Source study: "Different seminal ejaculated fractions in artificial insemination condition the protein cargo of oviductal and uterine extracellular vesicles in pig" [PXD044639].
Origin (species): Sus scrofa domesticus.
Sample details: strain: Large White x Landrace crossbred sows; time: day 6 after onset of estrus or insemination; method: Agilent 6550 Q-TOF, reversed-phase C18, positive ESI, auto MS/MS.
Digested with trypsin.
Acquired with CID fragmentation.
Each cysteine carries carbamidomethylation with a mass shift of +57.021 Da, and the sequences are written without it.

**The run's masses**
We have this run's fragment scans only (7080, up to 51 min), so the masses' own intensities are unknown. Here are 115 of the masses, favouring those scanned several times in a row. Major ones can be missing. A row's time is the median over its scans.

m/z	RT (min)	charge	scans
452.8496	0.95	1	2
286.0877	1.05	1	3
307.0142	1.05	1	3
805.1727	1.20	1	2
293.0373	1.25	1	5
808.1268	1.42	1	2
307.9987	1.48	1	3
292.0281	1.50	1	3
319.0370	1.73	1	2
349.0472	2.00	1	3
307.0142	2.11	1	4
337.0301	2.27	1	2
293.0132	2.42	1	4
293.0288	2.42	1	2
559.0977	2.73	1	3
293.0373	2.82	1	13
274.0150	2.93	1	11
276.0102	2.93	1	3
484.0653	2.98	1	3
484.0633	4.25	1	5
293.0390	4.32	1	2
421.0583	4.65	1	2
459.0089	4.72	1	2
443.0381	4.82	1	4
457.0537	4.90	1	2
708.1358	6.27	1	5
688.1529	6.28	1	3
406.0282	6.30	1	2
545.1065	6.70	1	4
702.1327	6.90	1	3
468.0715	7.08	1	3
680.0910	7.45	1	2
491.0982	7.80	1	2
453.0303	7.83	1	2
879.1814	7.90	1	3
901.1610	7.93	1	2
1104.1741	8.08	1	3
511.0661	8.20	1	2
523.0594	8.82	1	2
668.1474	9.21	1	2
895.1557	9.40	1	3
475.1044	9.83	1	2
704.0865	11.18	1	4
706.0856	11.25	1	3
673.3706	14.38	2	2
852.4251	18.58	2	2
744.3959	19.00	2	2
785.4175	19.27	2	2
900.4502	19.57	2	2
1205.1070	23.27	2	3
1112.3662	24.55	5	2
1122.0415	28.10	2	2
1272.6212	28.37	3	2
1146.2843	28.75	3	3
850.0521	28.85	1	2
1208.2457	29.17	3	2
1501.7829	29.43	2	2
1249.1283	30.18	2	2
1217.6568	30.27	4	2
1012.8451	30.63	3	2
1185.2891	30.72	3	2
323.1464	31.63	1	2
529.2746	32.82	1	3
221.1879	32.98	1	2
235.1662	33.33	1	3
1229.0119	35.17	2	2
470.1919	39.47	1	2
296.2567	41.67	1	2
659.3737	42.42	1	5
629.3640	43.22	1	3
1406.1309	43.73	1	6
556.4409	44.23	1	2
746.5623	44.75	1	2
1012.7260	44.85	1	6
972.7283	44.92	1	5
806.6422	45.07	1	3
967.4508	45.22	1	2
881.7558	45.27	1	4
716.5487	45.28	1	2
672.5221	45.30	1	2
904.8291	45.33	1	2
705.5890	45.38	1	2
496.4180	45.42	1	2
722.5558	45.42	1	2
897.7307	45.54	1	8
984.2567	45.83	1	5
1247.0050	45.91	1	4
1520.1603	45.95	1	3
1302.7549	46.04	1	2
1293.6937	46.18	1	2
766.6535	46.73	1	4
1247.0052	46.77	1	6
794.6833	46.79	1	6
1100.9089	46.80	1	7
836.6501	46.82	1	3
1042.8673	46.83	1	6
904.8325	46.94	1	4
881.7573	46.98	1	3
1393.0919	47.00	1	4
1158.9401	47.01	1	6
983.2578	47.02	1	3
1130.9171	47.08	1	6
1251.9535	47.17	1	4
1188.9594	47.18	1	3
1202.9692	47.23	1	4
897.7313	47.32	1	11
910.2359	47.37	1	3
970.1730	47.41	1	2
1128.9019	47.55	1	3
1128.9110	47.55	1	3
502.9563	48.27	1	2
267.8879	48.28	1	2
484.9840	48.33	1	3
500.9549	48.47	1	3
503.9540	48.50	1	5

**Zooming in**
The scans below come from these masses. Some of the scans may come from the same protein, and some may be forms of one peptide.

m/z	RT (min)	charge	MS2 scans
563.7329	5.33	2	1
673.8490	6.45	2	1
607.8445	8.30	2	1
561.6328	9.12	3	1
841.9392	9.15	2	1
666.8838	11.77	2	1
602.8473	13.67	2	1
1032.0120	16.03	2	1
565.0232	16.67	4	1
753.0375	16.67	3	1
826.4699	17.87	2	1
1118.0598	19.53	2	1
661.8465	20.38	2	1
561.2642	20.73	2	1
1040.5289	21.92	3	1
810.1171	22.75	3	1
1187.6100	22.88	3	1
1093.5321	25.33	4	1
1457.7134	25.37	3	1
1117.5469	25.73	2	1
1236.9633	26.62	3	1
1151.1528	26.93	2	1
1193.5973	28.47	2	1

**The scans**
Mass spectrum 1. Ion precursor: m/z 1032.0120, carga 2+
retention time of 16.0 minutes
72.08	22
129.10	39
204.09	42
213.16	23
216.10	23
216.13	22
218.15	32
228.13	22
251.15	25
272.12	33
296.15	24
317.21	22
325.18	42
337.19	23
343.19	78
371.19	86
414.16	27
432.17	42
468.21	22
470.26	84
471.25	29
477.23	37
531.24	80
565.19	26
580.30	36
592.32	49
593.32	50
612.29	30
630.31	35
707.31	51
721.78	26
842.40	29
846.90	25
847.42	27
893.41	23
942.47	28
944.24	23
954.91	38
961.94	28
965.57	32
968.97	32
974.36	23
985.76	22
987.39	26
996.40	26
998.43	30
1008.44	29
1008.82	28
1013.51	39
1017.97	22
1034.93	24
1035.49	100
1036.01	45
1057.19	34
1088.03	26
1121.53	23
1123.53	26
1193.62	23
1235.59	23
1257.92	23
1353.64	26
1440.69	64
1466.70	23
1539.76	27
Assignments: 477.23 y4, 707.31 y6, 893.41 y8, 1008.44 y9, 1121.53 y10, 846.90 y16 2+, 272.12 b3, 371.19 b4, 470.26 b5, 942.47 b10, 129.10 y1-H2O, 216.13 y2-H2O, 580.30 b6-H2O, 1440.69 b15-NH3, 343.19 a4, 72.08 V immonium
Candidates, best first:
* VDGVVQSSGILDSVTEQDSK (90%)

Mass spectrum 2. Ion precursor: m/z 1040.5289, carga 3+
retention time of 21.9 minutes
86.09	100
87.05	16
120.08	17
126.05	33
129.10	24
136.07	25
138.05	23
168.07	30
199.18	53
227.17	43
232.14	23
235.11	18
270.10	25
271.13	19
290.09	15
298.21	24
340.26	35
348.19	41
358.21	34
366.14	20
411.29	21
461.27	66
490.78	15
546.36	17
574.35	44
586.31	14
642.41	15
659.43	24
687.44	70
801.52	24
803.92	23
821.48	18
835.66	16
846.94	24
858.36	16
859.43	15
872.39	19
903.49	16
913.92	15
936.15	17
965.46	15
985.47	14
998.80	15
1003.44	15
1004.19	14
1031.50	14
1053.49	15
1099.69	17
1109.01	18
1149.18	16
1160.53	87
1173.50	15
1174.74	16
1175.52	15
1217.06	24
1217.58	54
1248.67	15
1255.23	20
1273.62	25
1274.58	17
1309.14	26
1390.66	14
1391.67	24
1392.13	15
Assignments: 358.21 y3, 1160.53 y21 2+, 1217.06 y22 2+, 1273.62 y23 2+, 1309.14 y24 2+, 1390.66 y25 2+, 227.17 b2, 340.26 b3, 574.35 b5, 687.44 b6, 199.18 a2, 546.36 a5, 298.21 int(AIL), 348.19 int(IYA), 461.27 int(LIYA), 86.09 L/I immonium, 136.07 Y immonium
Candidates, best first:
* LLIYAILPDGEVVGDSAKYEVENCLPNK (90%)

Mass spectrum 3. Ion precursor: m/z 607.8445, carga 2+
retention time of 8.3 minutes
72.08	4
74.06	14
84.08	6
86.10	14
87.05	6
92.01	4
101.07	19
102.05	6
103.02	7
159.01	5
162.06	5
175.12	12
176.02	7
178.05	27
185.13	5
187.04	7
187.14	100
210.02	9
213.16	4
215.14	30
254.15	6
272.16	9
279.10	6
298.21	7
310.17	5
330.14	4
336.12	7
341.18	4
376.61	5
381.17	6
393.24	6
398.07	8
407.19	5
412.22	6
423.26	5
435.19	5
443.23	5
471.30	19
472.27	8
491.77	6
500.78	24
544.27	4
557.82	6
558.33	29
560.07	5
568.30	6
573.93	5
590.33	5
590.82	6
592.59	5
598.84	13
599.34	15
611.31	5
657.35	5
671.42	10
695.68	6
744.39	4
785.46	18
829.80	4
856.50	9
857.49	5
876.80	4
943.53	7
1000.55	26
Assignments: 175.12 y1, 471.30 y4, 558.33 y5, 671.42 y6, 785.46 y7, 393.24 y7 2+, 856.50 y8, 943.53 y9, 472.27 y9 2+, 1000.55 y10, 500.78 y10 2+, 215.14 b2, 272.16 b3, 544.27 b6, 657.35 b7, 744.39 b8, 491.77 y10-H2O 2+, 254.15 b3-H2O, 341.18 b4-H2O, 412.22 b5-H2O, 74.06 a1, 187.14 a2, 598.84 prec-H2O 2+, 599.34 prec-NH3 2+, 330.14 int(GSAN), 84.08 K-NH3 immonium, 86.10 L/I immonium, 87.05 N immonium
Candidates, best first:
* TLGSANLSPAKR (99%)

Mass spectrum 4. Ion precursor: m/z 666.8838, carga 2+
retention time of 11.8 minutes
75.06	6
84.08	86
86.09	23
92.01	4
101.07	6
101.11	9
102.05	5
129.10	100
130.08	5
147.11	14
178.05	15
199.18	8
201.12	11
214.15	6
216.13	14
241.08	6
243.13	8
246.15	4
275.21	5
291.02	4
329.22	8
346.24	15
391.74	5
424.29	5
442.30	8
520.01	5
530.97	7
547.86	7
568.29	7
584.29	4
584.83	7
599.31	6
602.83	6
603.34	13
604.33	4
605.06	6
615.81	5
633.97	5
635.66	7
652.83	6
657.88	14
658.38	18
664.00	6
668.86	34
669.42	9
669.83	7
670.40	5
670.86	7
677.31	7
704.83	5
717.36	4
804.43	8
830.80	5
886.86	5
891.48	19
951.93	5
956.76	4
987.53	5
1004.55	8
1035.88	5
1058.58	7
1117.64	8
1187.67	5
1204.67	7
Assignments: 147.11 y1, 275.21 y2, 346.24 y3, 604.33 y5, 804.43 y7, 891.48 y8, 1004.55 y9, 1117.64 y10, 1204.67 y11, 602.83 y11 2+, 216.13 b2, 329.22 b3, 442.30 b4, 987.53 b9, 1058.58 b10, 129.10 y1-H2O, 130.08 y1-NH3, 1187.67 y11-NH3, 424.29 b4-H2O, 584.83 b11-H2O 2+, 101.11 a1, 657.88 prec-H2O 2+, 658.38 prec-NH3 2+, 84.08 K-NH3 immonium, 86.09 L/I immonium
Candidates, best first:
* KSLLSSLEEAKK (99%)

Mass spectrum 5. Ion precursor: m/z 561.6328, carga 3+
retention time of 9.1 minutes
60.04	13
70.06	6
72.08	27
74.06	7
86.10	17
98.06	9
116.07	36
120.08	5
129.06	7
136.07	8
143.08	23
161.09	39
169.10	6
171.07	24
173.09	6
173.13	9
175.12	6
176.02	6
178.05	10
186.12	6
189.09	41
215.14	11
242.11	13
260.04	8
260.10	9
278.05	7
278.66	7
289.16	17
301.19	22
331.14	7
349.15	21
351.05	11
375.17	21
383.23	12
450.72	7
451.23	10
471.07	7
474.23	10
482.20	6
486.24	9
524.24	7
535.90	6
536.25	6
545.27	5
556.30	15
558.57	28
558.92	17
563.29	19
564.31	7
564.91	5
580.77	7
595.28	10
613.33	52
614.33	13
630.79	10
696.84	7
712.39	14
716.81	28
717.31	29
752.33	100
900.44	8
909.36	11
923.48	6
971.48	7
Assignments: 74.06 y1 2+, 301.19 y3, 556.30 y6, 278.66 y6 2+, 613.33 y7, 712.39 y8, 900.44 b9, 450.72 b9 2+, 971.48 b10, 486.24 b10 2+, 242.11 int(SPG), 60.04 S immonium, 70.06 P immonium, 72.08 V immonium, 86.10 L/I immonium
Candidates, best first:
* ASKNELGAEAVGPASPGK (90%)

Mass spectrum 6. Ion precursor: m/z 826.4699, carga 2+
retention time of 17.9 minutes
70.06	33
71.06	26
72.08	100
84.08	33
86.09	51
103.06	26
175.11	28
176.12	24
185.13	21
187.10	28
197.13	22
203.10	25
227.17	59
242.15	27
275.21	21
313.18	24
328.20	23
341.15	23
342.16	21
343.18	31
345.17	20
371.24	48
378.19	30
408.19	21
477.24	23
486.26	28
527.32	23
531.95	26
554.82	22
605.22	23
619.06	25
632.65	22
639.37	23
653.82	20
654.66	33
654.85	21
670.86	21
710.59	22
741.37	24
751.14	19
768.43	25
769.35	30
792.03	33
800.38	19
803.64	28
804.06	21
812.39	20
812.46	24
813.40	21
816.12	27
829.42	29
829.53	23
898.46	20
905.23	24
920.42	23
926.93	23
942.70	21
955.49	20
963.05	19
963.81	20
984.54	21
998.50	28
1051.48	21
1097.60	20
Assignments: 371.24 y3, 486.26 y4, 812.46 y8, 984.54 y10, 227.17 b2, 70.06 P immonium, 72.08 V immonium, 86.09 L/I immonium
Candidates, best first:
* LLEAQIATGGVIDPVR (90%)

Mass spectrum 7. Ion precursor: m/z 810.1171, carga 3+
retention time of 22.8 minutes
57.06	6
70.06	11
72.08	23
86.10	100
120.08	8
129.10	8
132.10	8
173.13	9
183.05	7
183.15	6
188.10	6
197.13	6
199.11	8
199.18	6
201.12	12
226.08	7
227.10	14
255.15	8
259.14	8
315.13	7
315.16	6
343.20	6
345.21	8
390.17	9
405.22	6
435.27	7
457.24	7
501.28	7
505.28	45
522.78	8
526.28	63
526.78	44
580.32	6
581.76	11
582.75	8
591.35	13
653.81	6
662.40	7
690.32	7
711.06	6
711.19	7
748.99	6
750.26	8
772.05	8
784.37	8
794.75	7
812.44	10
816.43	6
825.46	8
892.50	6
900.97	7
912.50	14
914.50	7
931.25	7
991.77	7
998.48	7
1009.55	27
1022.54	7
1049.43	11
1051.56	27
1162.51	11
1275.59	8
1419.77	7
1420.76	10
Assignments: 912.50 y8, 1009.55 y9, 505.28 y9 2+, 435.27 b4, 591.35 b6, 580.32 b12 2+, 1419.77 b14, 255.15 y2-NH3, 315.16 int(AGVS), 343.20 int(GVSV), 70.06 P immonium, 72.08 V immonium, 86.10 L/I immonium, 120.08 F immonium
Candidates, best first:
* LHLAGVSVNPNGLFPPVEFPAPR (60%)
* something unlisted (40%)

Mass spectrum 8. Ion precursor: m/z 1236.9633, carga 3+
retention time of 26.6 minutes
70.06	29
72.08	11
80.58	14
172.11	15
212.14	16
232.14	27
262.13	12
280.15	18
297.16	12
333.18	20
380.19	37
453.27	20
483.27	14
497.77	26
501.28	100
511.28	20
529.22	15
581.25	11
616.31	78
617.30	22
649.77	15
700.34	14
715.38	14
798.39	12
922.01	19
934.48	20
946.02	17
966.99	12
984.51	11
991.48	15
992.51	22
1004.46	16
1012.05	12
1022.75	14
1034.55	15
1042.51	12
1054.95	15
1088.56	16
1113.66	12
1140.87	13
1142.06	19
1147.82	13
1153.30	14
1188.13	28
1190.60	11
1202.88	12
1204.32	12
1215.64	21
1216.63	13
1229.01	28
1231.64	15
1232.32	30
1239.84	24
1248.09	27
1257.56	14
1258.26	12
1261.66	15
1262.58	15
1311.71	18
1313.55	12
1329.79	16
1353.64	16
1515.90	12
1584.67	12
Assignments: 232.14 y2, 501.28 y5, 616.31 y6, 715.38 y7, 1190.60 y11, 992.51 y19 2+, 1215.64 b11, 483.27 y5-H2O, 798.39 b16-NH3 2+, 297.16 int(PAGA), 380.19 int(EHL), 70.06 P immonium, 72.08 V immonium
Candidates, best first:
* SFFQAAAEHLLPAGATLPLLEAQAATCTLVDPATGR (60%)
* something unlisted (40%)

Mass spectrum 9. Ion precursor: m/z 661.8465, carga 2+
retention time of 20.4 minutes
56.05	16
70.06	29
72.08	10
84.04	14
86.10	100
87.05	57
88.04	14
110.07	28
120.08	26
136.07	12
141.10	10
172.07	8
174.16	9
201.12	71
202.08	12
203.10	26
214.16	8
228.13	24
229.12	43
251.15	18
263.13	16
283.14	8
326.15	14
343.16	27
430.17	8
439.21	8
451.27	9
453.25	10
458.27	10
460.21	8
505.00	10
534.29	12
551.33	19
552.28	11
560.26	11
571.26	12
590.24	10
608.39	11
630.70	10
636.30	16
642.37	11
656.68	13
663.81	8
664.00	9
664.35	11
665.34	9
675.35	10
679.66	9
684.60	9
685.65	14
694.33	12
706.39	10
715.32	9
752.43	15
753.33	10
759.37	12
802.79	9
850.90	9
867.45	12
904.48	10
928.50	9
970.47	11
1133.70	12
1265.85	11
Assignments: 203.10 y2, 453.25 y4, 752.43 y7, 867.45 y8, 229.12 b2, 343.16 b3, 439.21 b4-NH3, 552.28 b10-NH3 2+, 201.12 a2, 70.06 P immonium, 72.08 V immonium, 86.10 L/I immonium, 87.05 N immonium, 110.07 H immonium
Candidates, best first:
* DLNLDVSIHLPS (99%)

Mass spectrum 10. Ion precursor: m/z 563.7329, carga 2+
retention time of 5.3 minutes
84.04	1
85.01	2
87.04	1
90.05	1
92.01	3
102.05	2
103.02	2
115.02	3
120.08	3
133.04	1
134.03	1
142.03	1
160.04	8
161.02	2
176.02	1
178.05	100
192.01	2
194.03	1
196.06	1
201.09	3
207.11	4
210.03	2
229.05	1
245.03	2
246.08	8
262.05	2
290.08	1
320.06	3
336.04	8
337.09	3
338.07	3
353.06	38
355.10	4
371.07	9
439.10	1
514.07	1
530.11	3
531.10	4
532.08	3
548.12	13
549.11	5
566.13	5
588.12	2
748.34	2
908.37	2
Assignments: 90.05 y1, 748.34 b6, 908.37 b7, 201.09 y2-H2O, 207.11 a2, 120.08 F immonium, 133.04 C(cam) immonium
Candidates, best first:
* SFNRNECEA (90%)

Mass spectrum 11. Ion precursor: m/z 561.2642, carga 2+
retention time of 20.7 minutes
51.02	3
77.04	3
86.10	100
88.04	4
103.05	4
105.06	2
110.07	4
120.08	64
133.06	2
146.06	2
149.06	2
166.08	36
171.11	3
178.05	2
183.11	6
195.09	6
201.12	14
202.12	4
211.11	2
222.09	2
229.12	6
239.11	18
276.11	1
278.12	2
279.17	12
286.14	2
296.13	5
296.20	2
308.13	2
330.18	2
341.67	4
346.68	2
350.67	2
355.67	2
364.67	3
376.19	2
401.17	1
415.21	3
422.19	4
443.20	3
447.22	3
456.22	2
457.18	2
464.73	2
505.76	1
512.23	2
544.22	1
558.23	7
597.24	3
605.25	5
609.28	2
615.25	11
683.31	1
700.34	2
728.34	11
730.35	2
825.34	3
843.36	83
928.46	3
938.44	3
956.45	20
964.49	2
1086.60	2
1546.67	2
Assignments: 166.08 y1, 279.17 y2, 239.11 b2, 296.13 b3, 443.20 b4, 558.23 b5, 615.25 b6, 308.13 b6 2+, 728.34 b7, 364.67 b7 2+, 843.36 b8, 422.19 b8 2+, 956.45 b9, 376.19 y3-H2O, 278.12 b3-H2O, 597.24 b6-H2O, 355.67 b7-H2O 2+, 825.34 b8-H2O, 938.44 b9-H2O, 415.21 a4, 700.34 a7, 171.11 int(GL), 195.09 int(HG), 201.12 int(LD-CO), 229.12 int(LD), 286.14 int(DGL), 457.18 int(HGFD), 86.10 L/I immonium, 110.07 H immonium, 120.08 F immonium
Candidates, best first:
* THGFDGLDLF (99%)

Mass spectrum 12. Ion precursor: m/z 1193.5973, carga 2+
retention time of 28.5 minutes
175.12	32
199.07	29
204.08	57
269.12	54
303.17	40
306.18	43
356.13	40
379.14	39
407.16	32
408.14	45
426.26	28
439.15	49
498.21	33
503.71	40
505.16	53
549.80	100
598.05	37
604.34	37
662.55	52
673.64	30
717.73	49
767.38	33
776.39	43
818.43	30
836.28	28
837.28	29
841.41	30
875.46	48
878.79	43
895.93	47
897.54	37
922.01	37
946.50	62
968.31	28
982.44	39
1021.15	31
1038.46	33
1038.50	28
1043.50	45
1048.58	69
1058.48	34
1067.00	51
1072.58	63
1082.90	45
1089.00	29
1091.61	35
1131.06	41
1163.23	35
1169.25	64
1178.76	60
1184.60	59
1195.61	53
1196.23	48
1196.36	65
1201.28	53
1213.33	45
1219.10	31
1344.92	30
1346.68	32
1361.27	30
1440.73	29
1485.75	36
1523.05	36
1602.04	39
Assignments: 175.12 y1, 818.43 y7, 875.46 y8, 946.50 y9, 408.14 b3, 1440.73 b13, 1038.46 b9-H2O, 1184.60 prec-H2O 2+
Candidates, best first:
* YDELYSALTSLLAAGSQLDTVR (60%)
* QSSATSSFGGLGGGSVRFGPGVAFR (5%)
* something unlisted (35%)
Another sequence also explains some of the peaks.

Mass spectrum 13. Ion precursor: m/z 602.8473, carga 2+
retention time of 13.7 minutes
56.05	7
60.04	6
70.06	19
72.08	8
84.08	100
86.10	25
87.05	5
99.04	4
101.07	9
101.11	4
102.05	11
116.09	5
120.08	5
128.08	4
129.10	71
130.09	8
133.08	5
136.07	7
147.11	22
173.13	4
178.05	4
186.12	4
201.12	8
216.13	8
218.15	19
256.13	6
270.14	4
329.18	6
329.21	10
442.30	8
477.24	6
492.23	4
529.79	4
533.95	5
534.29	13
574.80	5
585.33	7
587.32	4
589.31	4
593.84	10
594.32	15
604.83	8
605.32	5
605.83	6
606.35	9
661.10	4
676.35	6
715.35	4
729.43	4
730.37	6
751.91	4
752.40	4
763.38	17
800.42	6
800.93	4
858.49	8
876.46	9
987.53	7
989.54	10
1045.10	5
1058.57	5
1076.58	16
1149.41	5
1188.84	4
Compared with scan 4, the neutral mass is about 128.07 Da lighter. Shared peaks include scan 4's b2, b3, b4, b9, b10 and y1. Moved by the same mass: that scan's y7 to 676.35 (y6 here), y9 to 876.46 (y8 here), y11 to 1076.58 (y10 here).
Assignments: 147.11 y1, 218.15 y2, 589.31 y5, 676.35 y6, 763.38 y7, 876.46 y8, 989.54 y9, 1076.58 y10, 216.13 b2, 329.21 b3, 442.30 b4, 858.49 b8, 987.53 b9, 1058.57 b10, 529.79 b10 2+, 129.10 y1-H2O, 201.12 y2-NH3, 329.18 y3-H2O, 101.11 a1, 593.84 prec-H2O 2+, 594.32 prec-NH3 2+, 60.04 S immonium, 84.08 K-NH3 immonium, 86.10 L/I immonium, 102.05 E immonium
Candidates, best first:
* KSLLSSLEEAK (99%)

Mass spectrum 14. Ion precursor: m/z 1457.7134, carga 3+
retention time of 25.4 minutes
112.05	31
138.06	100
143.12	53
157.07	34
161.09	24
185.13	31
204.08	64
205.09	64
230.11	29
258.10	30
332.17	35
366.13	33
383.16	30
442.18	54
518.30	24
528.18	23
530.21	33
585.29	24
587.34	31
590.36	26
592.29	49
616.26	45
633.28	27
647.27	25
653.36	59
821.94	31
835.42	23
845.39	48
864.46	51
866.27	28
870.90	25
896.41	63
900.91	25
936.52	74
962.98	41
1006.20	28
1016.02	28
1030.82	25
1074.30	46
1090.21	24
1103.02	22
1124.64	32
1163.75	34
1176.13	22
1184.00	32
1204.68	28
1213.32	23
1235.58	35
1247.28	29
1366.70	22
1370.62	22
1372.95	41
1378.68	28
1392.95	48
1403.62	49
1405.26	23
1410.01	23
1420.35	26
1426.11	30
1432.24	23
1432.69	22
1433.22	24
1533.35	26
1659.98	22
Assignments: 587.34 y5, 864.46 y7, 1204.68 y10, 821.94 y15-H2O 2+, 258.10 b3-H2O, 161.09 a2
Candidates, best first:
* TSSQVTFPIDFFEHNQQLTDVEFGGNDLLQVYNAQQIK (60%)
* something unlisted (40%)

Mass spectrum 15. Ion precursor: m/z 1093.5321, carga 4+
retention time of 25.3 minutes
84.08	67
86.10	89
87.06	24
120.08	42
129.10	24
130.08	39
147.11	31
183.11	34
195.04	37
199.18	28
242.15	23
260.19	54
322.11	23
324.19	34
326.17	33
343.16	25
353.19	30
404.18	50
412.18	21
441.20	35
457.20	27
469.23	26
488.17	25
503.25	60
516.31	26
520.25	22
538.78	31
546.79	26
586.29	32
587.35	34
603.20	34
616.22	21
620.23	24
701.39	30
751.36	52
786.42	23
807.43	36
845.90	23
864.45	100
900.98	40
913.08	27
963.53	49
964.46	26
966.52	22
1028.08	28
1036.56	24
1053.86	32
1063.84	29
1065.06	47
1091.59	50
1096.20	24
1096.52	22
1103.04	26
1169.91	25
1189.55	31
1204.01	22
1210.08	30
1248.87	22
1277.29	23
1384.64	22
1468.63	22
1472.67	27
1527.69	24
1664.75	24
Assignments: 147.11 y1, 260.19 y2, 516.31 y4, 587.35 y5, 701.39 y6, 864.45 y7, 963.53 y8, 1091.59 y9, 404.18 b4, 503.25 b5, 751.36 b7, 1384.64 b24 2+, 1527.69 b27 2+, 129.10 y1-H2O, 130.08 y1-NH3, 586.29 b6-H2O, 326.17 int(PID), 86.10 L/I immonium, 120.08 F immonium
Candidates, best first:
* TSSQVTFPIDFFEHNQQLTDVEFGGNDLLQVYNAQQIK (90%)

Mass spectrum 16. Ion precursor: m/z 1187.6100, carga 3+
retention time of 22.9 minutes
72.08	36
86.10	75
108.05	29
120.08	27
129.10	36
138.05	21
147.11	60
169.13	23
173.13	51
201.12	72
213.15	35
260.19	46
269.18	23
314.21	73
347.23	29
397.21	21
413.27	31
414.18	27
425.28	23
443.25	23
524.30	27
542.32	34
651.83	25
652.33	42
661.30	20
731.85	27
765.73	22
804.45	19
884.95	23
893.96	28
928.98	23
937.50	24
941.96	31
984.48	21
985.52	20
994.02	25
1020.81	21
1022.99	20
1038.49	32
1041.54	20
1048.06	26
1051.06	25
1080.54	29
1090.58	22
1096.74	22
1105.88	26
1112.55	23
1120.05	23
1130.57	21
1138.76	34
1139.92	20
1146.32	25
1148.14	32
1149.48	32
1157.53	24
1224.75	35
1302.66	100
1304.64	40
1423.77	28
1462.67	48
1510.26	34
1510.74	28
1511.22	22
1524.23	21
Assignments: 260.19 y2, 347.23 y3, 804.45 y7, 1302.66 y13, 651.83 y13 2+, 1462.67 y14, 731.85 y14 2+, 1510.26 y28 2+, 201.12 b2, 314.21 b3, 413.27 b4, 542.32 b5, 1423.77 b13, 985.52 y10-H2O, 524.30 b5-H2O, 884.95 b16-NH3 2+, 1041.54 b19-NH3 2+, 173.13 a2, 72.08 V immonium, 86.10 L/I immonium, 120.08 F immonium
Candidates, best first:
* SLLVEPEGLEKEVTFNSLLCPSDAGASEQLSLK (90%)

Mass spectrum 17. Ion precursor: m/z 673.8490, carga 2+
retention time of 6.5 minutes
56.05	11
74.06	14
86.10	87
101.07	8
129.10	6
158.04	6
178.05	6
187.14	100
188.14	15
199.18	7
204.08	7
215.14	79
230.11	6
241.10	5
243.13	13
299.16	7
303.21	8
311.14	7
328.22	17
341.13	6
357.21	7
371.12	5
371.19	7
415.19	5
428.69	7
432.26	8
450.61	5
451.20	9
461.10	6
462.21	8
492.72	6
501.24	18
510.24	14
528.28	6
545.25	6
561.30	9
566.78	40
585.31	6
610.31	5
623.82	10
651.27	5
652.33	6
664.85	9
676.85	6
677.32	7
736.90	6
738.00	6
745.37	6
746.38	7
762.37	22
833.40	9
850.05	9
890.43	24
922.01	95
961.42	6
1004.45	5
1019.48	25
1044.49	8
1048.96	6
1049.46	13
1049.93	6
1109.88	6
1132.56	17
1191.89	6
Assignments: 303.21 y2, 432.26 y3, 561.30 y4, 762.37 y6, 890.43 y7, 1019.48 y8, 510.24 y8 2+, 1132.56 y9, 566.78 y9 2+, 215.14 b2, 328.22 b3, 585.31 b5, 1044.49 b9, 501.24 y8-H2O 2+, 74.06 a1, 187.14 a2, 664.85 prec-H2O 2+, 243.13 int(IE), 371.19 int(IEQ), 86.10 L/I immonium
Candidates, best first:
* TLIEQSNEERK (99%)

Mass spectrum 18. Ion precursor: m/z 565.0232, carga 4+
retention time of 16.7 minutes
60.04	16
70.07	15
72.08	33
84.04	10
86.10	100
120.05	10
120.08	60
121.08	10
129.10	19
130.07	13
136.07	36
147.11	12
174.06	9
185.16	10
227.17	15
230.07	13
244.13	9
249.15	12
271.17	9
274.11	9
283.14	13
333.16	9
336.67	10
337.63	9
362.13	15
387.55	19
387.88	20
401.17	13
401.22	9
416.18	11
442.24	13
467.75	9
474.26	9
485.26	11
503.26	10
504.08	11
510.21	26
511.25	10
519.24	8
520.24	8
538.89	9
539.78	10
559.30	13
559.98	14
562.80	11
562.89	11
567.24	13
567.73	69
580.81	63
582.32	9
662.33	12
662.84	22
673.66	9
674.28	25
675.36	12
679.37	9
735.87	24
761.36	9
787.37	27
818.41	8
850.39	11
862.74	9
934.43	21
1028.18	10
Assignments: 467.75 y7 2+, 580.81 y9 2+, 662.33 y10 2+, 735.87 y11 2+, 674.28 b6, 337.63 b6 2+, 787.37 b7, 934.43 b8, 503.26 int(FNQL), 511.25 int(SIFY), 60.04 S immonium, 70.07 P immonium, 84.04 E-H2O immonium, 86.10 L/I immonium, 120.08 F immonium, 136.07 Y immonium, 121.08 F immonium isotope
Candidates, best first:
* DARDESIFYPEFNQLKER (90%)

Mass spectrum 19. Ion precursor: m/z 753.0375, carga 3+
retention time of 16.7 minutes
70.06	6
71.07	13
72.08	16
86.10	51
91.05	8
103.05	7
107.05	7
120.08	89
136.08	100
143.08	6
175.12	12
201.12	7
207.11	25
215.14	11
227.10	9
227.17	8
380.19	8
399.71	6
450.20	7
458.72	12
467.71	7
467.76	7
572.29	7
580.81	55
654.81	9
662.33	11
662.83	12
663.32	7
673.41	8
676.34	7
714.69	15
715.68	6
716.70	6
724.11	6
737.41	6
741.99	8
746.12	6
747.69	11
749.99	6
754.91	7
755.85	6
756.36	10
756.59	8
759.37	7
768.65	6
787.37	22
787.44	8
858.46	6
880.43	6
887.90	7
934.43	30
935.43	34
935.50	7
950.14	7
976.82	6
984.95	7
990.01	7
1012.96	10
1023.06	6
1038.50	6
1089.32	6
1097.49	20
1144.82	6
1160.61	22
The same neutral mass as scan 18, in a different charge state and at about the same time. Shared peaks include that scan's b7, b8, y7 2+, y9 2+ and y10 2+.
Assignments: 175.12 y1, 673.41 y5, 787.44 y6, 467.76 y7 2+, 1160.61 y9, 580.81 y9 2+, 662.33 y10 2+, 714.69 y17 3+, 787.37 b7, 934.43 b8, 467.71 b8 2+, 1097.49 b9, 572.29 y9-NH3 2+, 458.72 b8-H2O 2+, 201.12 int(SI), 70.06 P immonium, 86.10 L/I immonium, 120.08 F immonium, 136.08 Y immonium, 662.83 y10 2+ isotope, 935.43 b8 isotope
Candidates, best first:
* DARDESIFYPEFNQLKER (90%)

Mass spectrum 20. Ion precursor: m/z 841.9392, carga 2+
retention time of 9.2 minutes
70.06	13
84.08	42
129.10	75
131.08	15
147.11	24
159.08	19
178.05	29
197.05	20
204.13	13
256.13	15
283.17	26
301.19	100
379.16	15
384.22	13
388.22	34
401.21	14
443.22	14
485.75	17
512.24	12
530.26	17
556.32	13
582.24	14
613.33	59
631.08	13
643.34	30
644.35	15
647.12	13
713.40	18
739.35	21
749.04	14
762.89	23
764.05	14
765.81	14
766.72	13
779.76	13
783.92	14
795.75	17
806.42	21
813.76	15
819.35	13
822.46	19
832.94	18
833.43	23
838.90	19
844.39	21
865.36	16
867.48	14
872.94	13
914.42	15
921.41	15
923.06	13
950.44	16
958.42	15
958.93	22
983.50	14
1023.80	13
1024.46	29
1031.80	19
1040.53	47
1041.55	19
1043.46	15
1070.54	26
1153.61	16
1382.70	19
The same neutral mass as scan 5, at another charge and at about the same time. Recurring here: that scan's y3, y6 and y7.
Assignments: 147.11 y1, 204.13 y2, 301.19 y3, 388.22 y4, 556.32 y6, 613.33 y7, 983.50 y11, 1040.53 y12, 1153.61 y13, 762.89 y16 2+, 806.42 y17 2+, 159.08 b2, 401.21 b4, 530.26 b5, 643.34 b6, 1070.54 b11, 1382.70 b15, 129.10 y1-H2O, 283.17 y3-H2O, 512.24 b5-H2O, 832.94 prec-H2O 2+, 833.43 prec-NH3 2+, 70.06 P immonium, 84.08 K-NH3 immonium
Candidates, best first:
* ASKNELGAEAVGPASPGK (99%)

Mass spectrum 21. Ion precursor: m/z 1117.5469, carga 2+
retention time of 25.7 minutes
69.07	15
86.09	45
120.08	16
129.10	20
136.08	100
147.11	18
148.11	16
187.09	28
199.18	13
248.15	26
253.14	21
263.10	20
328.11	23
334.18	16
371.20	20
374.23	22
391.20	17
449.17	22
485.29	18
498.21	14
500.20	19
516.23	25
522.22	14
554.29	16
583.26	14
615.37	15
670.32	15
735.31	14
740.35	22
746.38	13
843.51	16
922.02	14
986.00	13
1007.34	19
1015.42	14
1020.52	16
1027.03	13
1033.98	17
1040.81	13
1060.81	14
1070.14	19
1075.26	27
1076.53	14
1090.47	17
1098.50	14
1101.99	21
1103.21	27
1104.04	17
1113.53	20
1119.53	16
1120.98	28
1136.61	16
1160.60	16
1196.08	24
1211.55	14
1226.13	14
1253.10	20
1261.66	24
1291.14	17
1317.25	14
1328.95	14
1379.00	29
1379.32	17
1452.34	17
Assignments: -
Candidates, best first: unidentified

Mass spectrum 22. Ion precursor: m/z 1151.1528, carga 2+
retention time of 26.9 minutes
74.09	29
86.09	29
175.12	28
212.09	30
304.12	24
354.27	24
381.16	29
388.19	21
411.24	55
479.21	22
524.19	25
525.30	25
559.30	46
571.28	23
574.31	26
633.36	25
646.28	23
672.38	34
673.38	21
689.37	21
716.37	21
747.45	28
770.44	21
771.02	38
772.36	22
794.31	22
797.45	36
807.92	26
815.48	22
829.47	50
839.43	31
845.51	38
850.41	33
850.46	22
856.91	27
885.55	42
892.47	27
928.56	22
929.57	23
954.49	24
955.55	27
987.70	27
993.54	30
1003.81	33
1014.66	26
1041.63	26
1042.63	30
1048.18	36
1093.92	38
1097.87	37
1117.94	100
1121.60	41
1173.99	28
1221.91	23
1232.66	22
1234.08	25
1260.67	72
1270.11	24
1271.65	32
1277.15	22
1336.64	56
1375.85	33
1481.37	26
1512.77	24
Assignments: 559.30 y5, 672.38 y6, 1260.67 y12, 815.48 b8, 928.56 b9, 1041.63 b10, 797.45 b8-H2O, 86.09 L/I immonium, 929.57 b9 isotope, 1042.63 b10 isotope
Candidates, best first:
* VGVPVSYLLIPAASYVLPEVSK (60%)
* something unlisted (40%)

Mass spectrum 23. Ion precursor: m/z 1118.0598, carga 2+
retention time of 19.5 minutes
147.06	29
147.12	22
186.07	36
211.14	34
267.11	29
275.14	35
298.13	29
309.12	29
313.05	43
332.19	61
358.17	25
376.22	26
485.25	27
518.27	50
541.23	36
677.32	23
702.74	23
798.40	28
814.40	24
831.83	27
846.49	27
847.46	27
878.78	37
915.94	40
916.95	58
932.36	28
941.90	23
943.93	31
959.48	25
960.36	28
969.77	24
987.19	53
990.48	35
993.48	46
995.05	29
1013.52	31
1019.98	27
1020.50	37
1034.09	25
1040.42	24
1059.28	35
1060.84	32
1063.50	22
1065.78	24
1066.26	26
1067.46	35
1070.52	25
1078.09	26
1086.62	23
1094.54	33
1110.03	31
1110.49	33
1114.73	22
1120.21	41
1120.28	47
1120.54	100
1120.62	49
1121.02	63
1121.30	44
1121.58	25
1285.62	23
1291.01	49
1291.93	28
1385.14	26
Assignments: 147.12 y1, 332.19 y3, 518.27 y4, 798.40 b7
Candidates, best first:
* RQEEAALISQEFSEVWGQK (60%)
* something unlisted (40%)

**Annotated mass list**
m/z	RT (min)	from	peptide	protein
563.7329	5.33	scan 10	SFNRNECEA	Ig-like domain-containing protein (A0A4X1W4H6)
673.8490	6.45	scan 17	TLIEQSNEERK	CLU
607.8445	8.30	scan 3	TLGSANLSPAKR	ACE
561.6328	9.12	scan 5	ASKNELGAEAVGPASPGK	OVGP1
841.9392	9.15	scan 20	ASKNELGAEAVGPASPGK	OVGP1
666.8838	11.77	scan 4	KSLLSSLEEAKK	CLU
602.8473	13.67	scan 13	KSLLSSLEEAK	CLU
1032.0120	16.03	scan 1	VDGVVQSSGILDSVTEQDSK	Ig-like domain-containing protein (A0A4X1W4H6)
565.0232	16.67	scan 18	DARDESIFYPEFNQLKER	OVGP1
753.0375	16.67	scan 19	DARDESIFYPEFNQLKER	OVGP1
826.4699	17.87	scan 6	LLEAQIATGGVIDPVR	Epiplakin (A0A8D0NKH7)
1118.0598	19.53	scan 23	RQEEAALISQEFSEVWGQK (uncertain)	ACE, if the peptide is right
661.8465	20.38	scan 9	DLNLDVSIHLPS	C3
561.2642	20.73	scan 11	THGFDGLDLF	OVGP1
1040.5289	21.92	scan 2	LLIYAILPDGEVVGDSAKYEVENCLPNK	A2M
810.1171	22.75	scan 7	LHLAGVSVNPNGLFPPVEFPAPR (uncertain)	Fatty acid synthase (A0A4X1U8L3), if the peptide is right
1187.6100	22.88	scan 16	SLLVEPEGLEKEVTFNSLLCPSDAGASEQLSLK	A2M
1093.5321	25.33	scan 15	TSSQVTFPIDFFEHNQQLTDVEFGGNDLLQVYNAQQIK	UBR-type domain-containing protein (A0A8D0W8Q6)
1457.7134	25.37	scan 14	TSSQVTFPIDFFEHNQQLTDVEFGGNDLLQVYNAQQIK (uncertain)	UBR-type domain-containing protein (A0A8D0W8Q6), if the peptide is right
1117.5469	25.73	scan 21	unassigned	-
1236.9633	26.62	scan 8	SFFQAAAEHLLPAGATLPLLEAQAATCTLVDPATGR (uncertain)	Epiplakin (A0A8D0NKH7), if the peptide is right
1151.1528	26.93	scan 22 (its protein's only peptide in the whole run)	VGVPVSYLLIPAASYVLPEVSK (uncertain)	Translation initiation factor eIF2B subunit delta (A0A480YH90), if the peptide is right (rests on one peptide)
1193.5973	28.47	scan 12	YDELYSALTSLLAAGSQLDTVR (uncertain)	a variant or close relative of UBR-type domain-containing protein (A0A8D0W8Q6), if the peptide is right

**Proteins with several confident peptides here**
- Scans 1 and 10: 2 peptides of Ig-like domain-containing protein (A0A4X1W4H6). These scans cover residues 173-192 and 231-239 of its 239 residues.
- Scans 2 and 16: 2 peptides of Alpha-2-macroglobulin (A2M, A0A8D1JCS4). These scans cover residues 588-615 and 955-987 of its 1526 residues.
- Scans 4, 13 and 17: 3 peptides of Clusterin (CLU, Q29549). These scans cover residues 58-79 of its 446 residues.
- Scans 5, 11, 18, 19 and 20: 3 peptides of Oviduct-specific glycoprotein (OVGP1, Q28990). These scans cover residues 70-87, 130-139 and 272-289 of its 527 residues.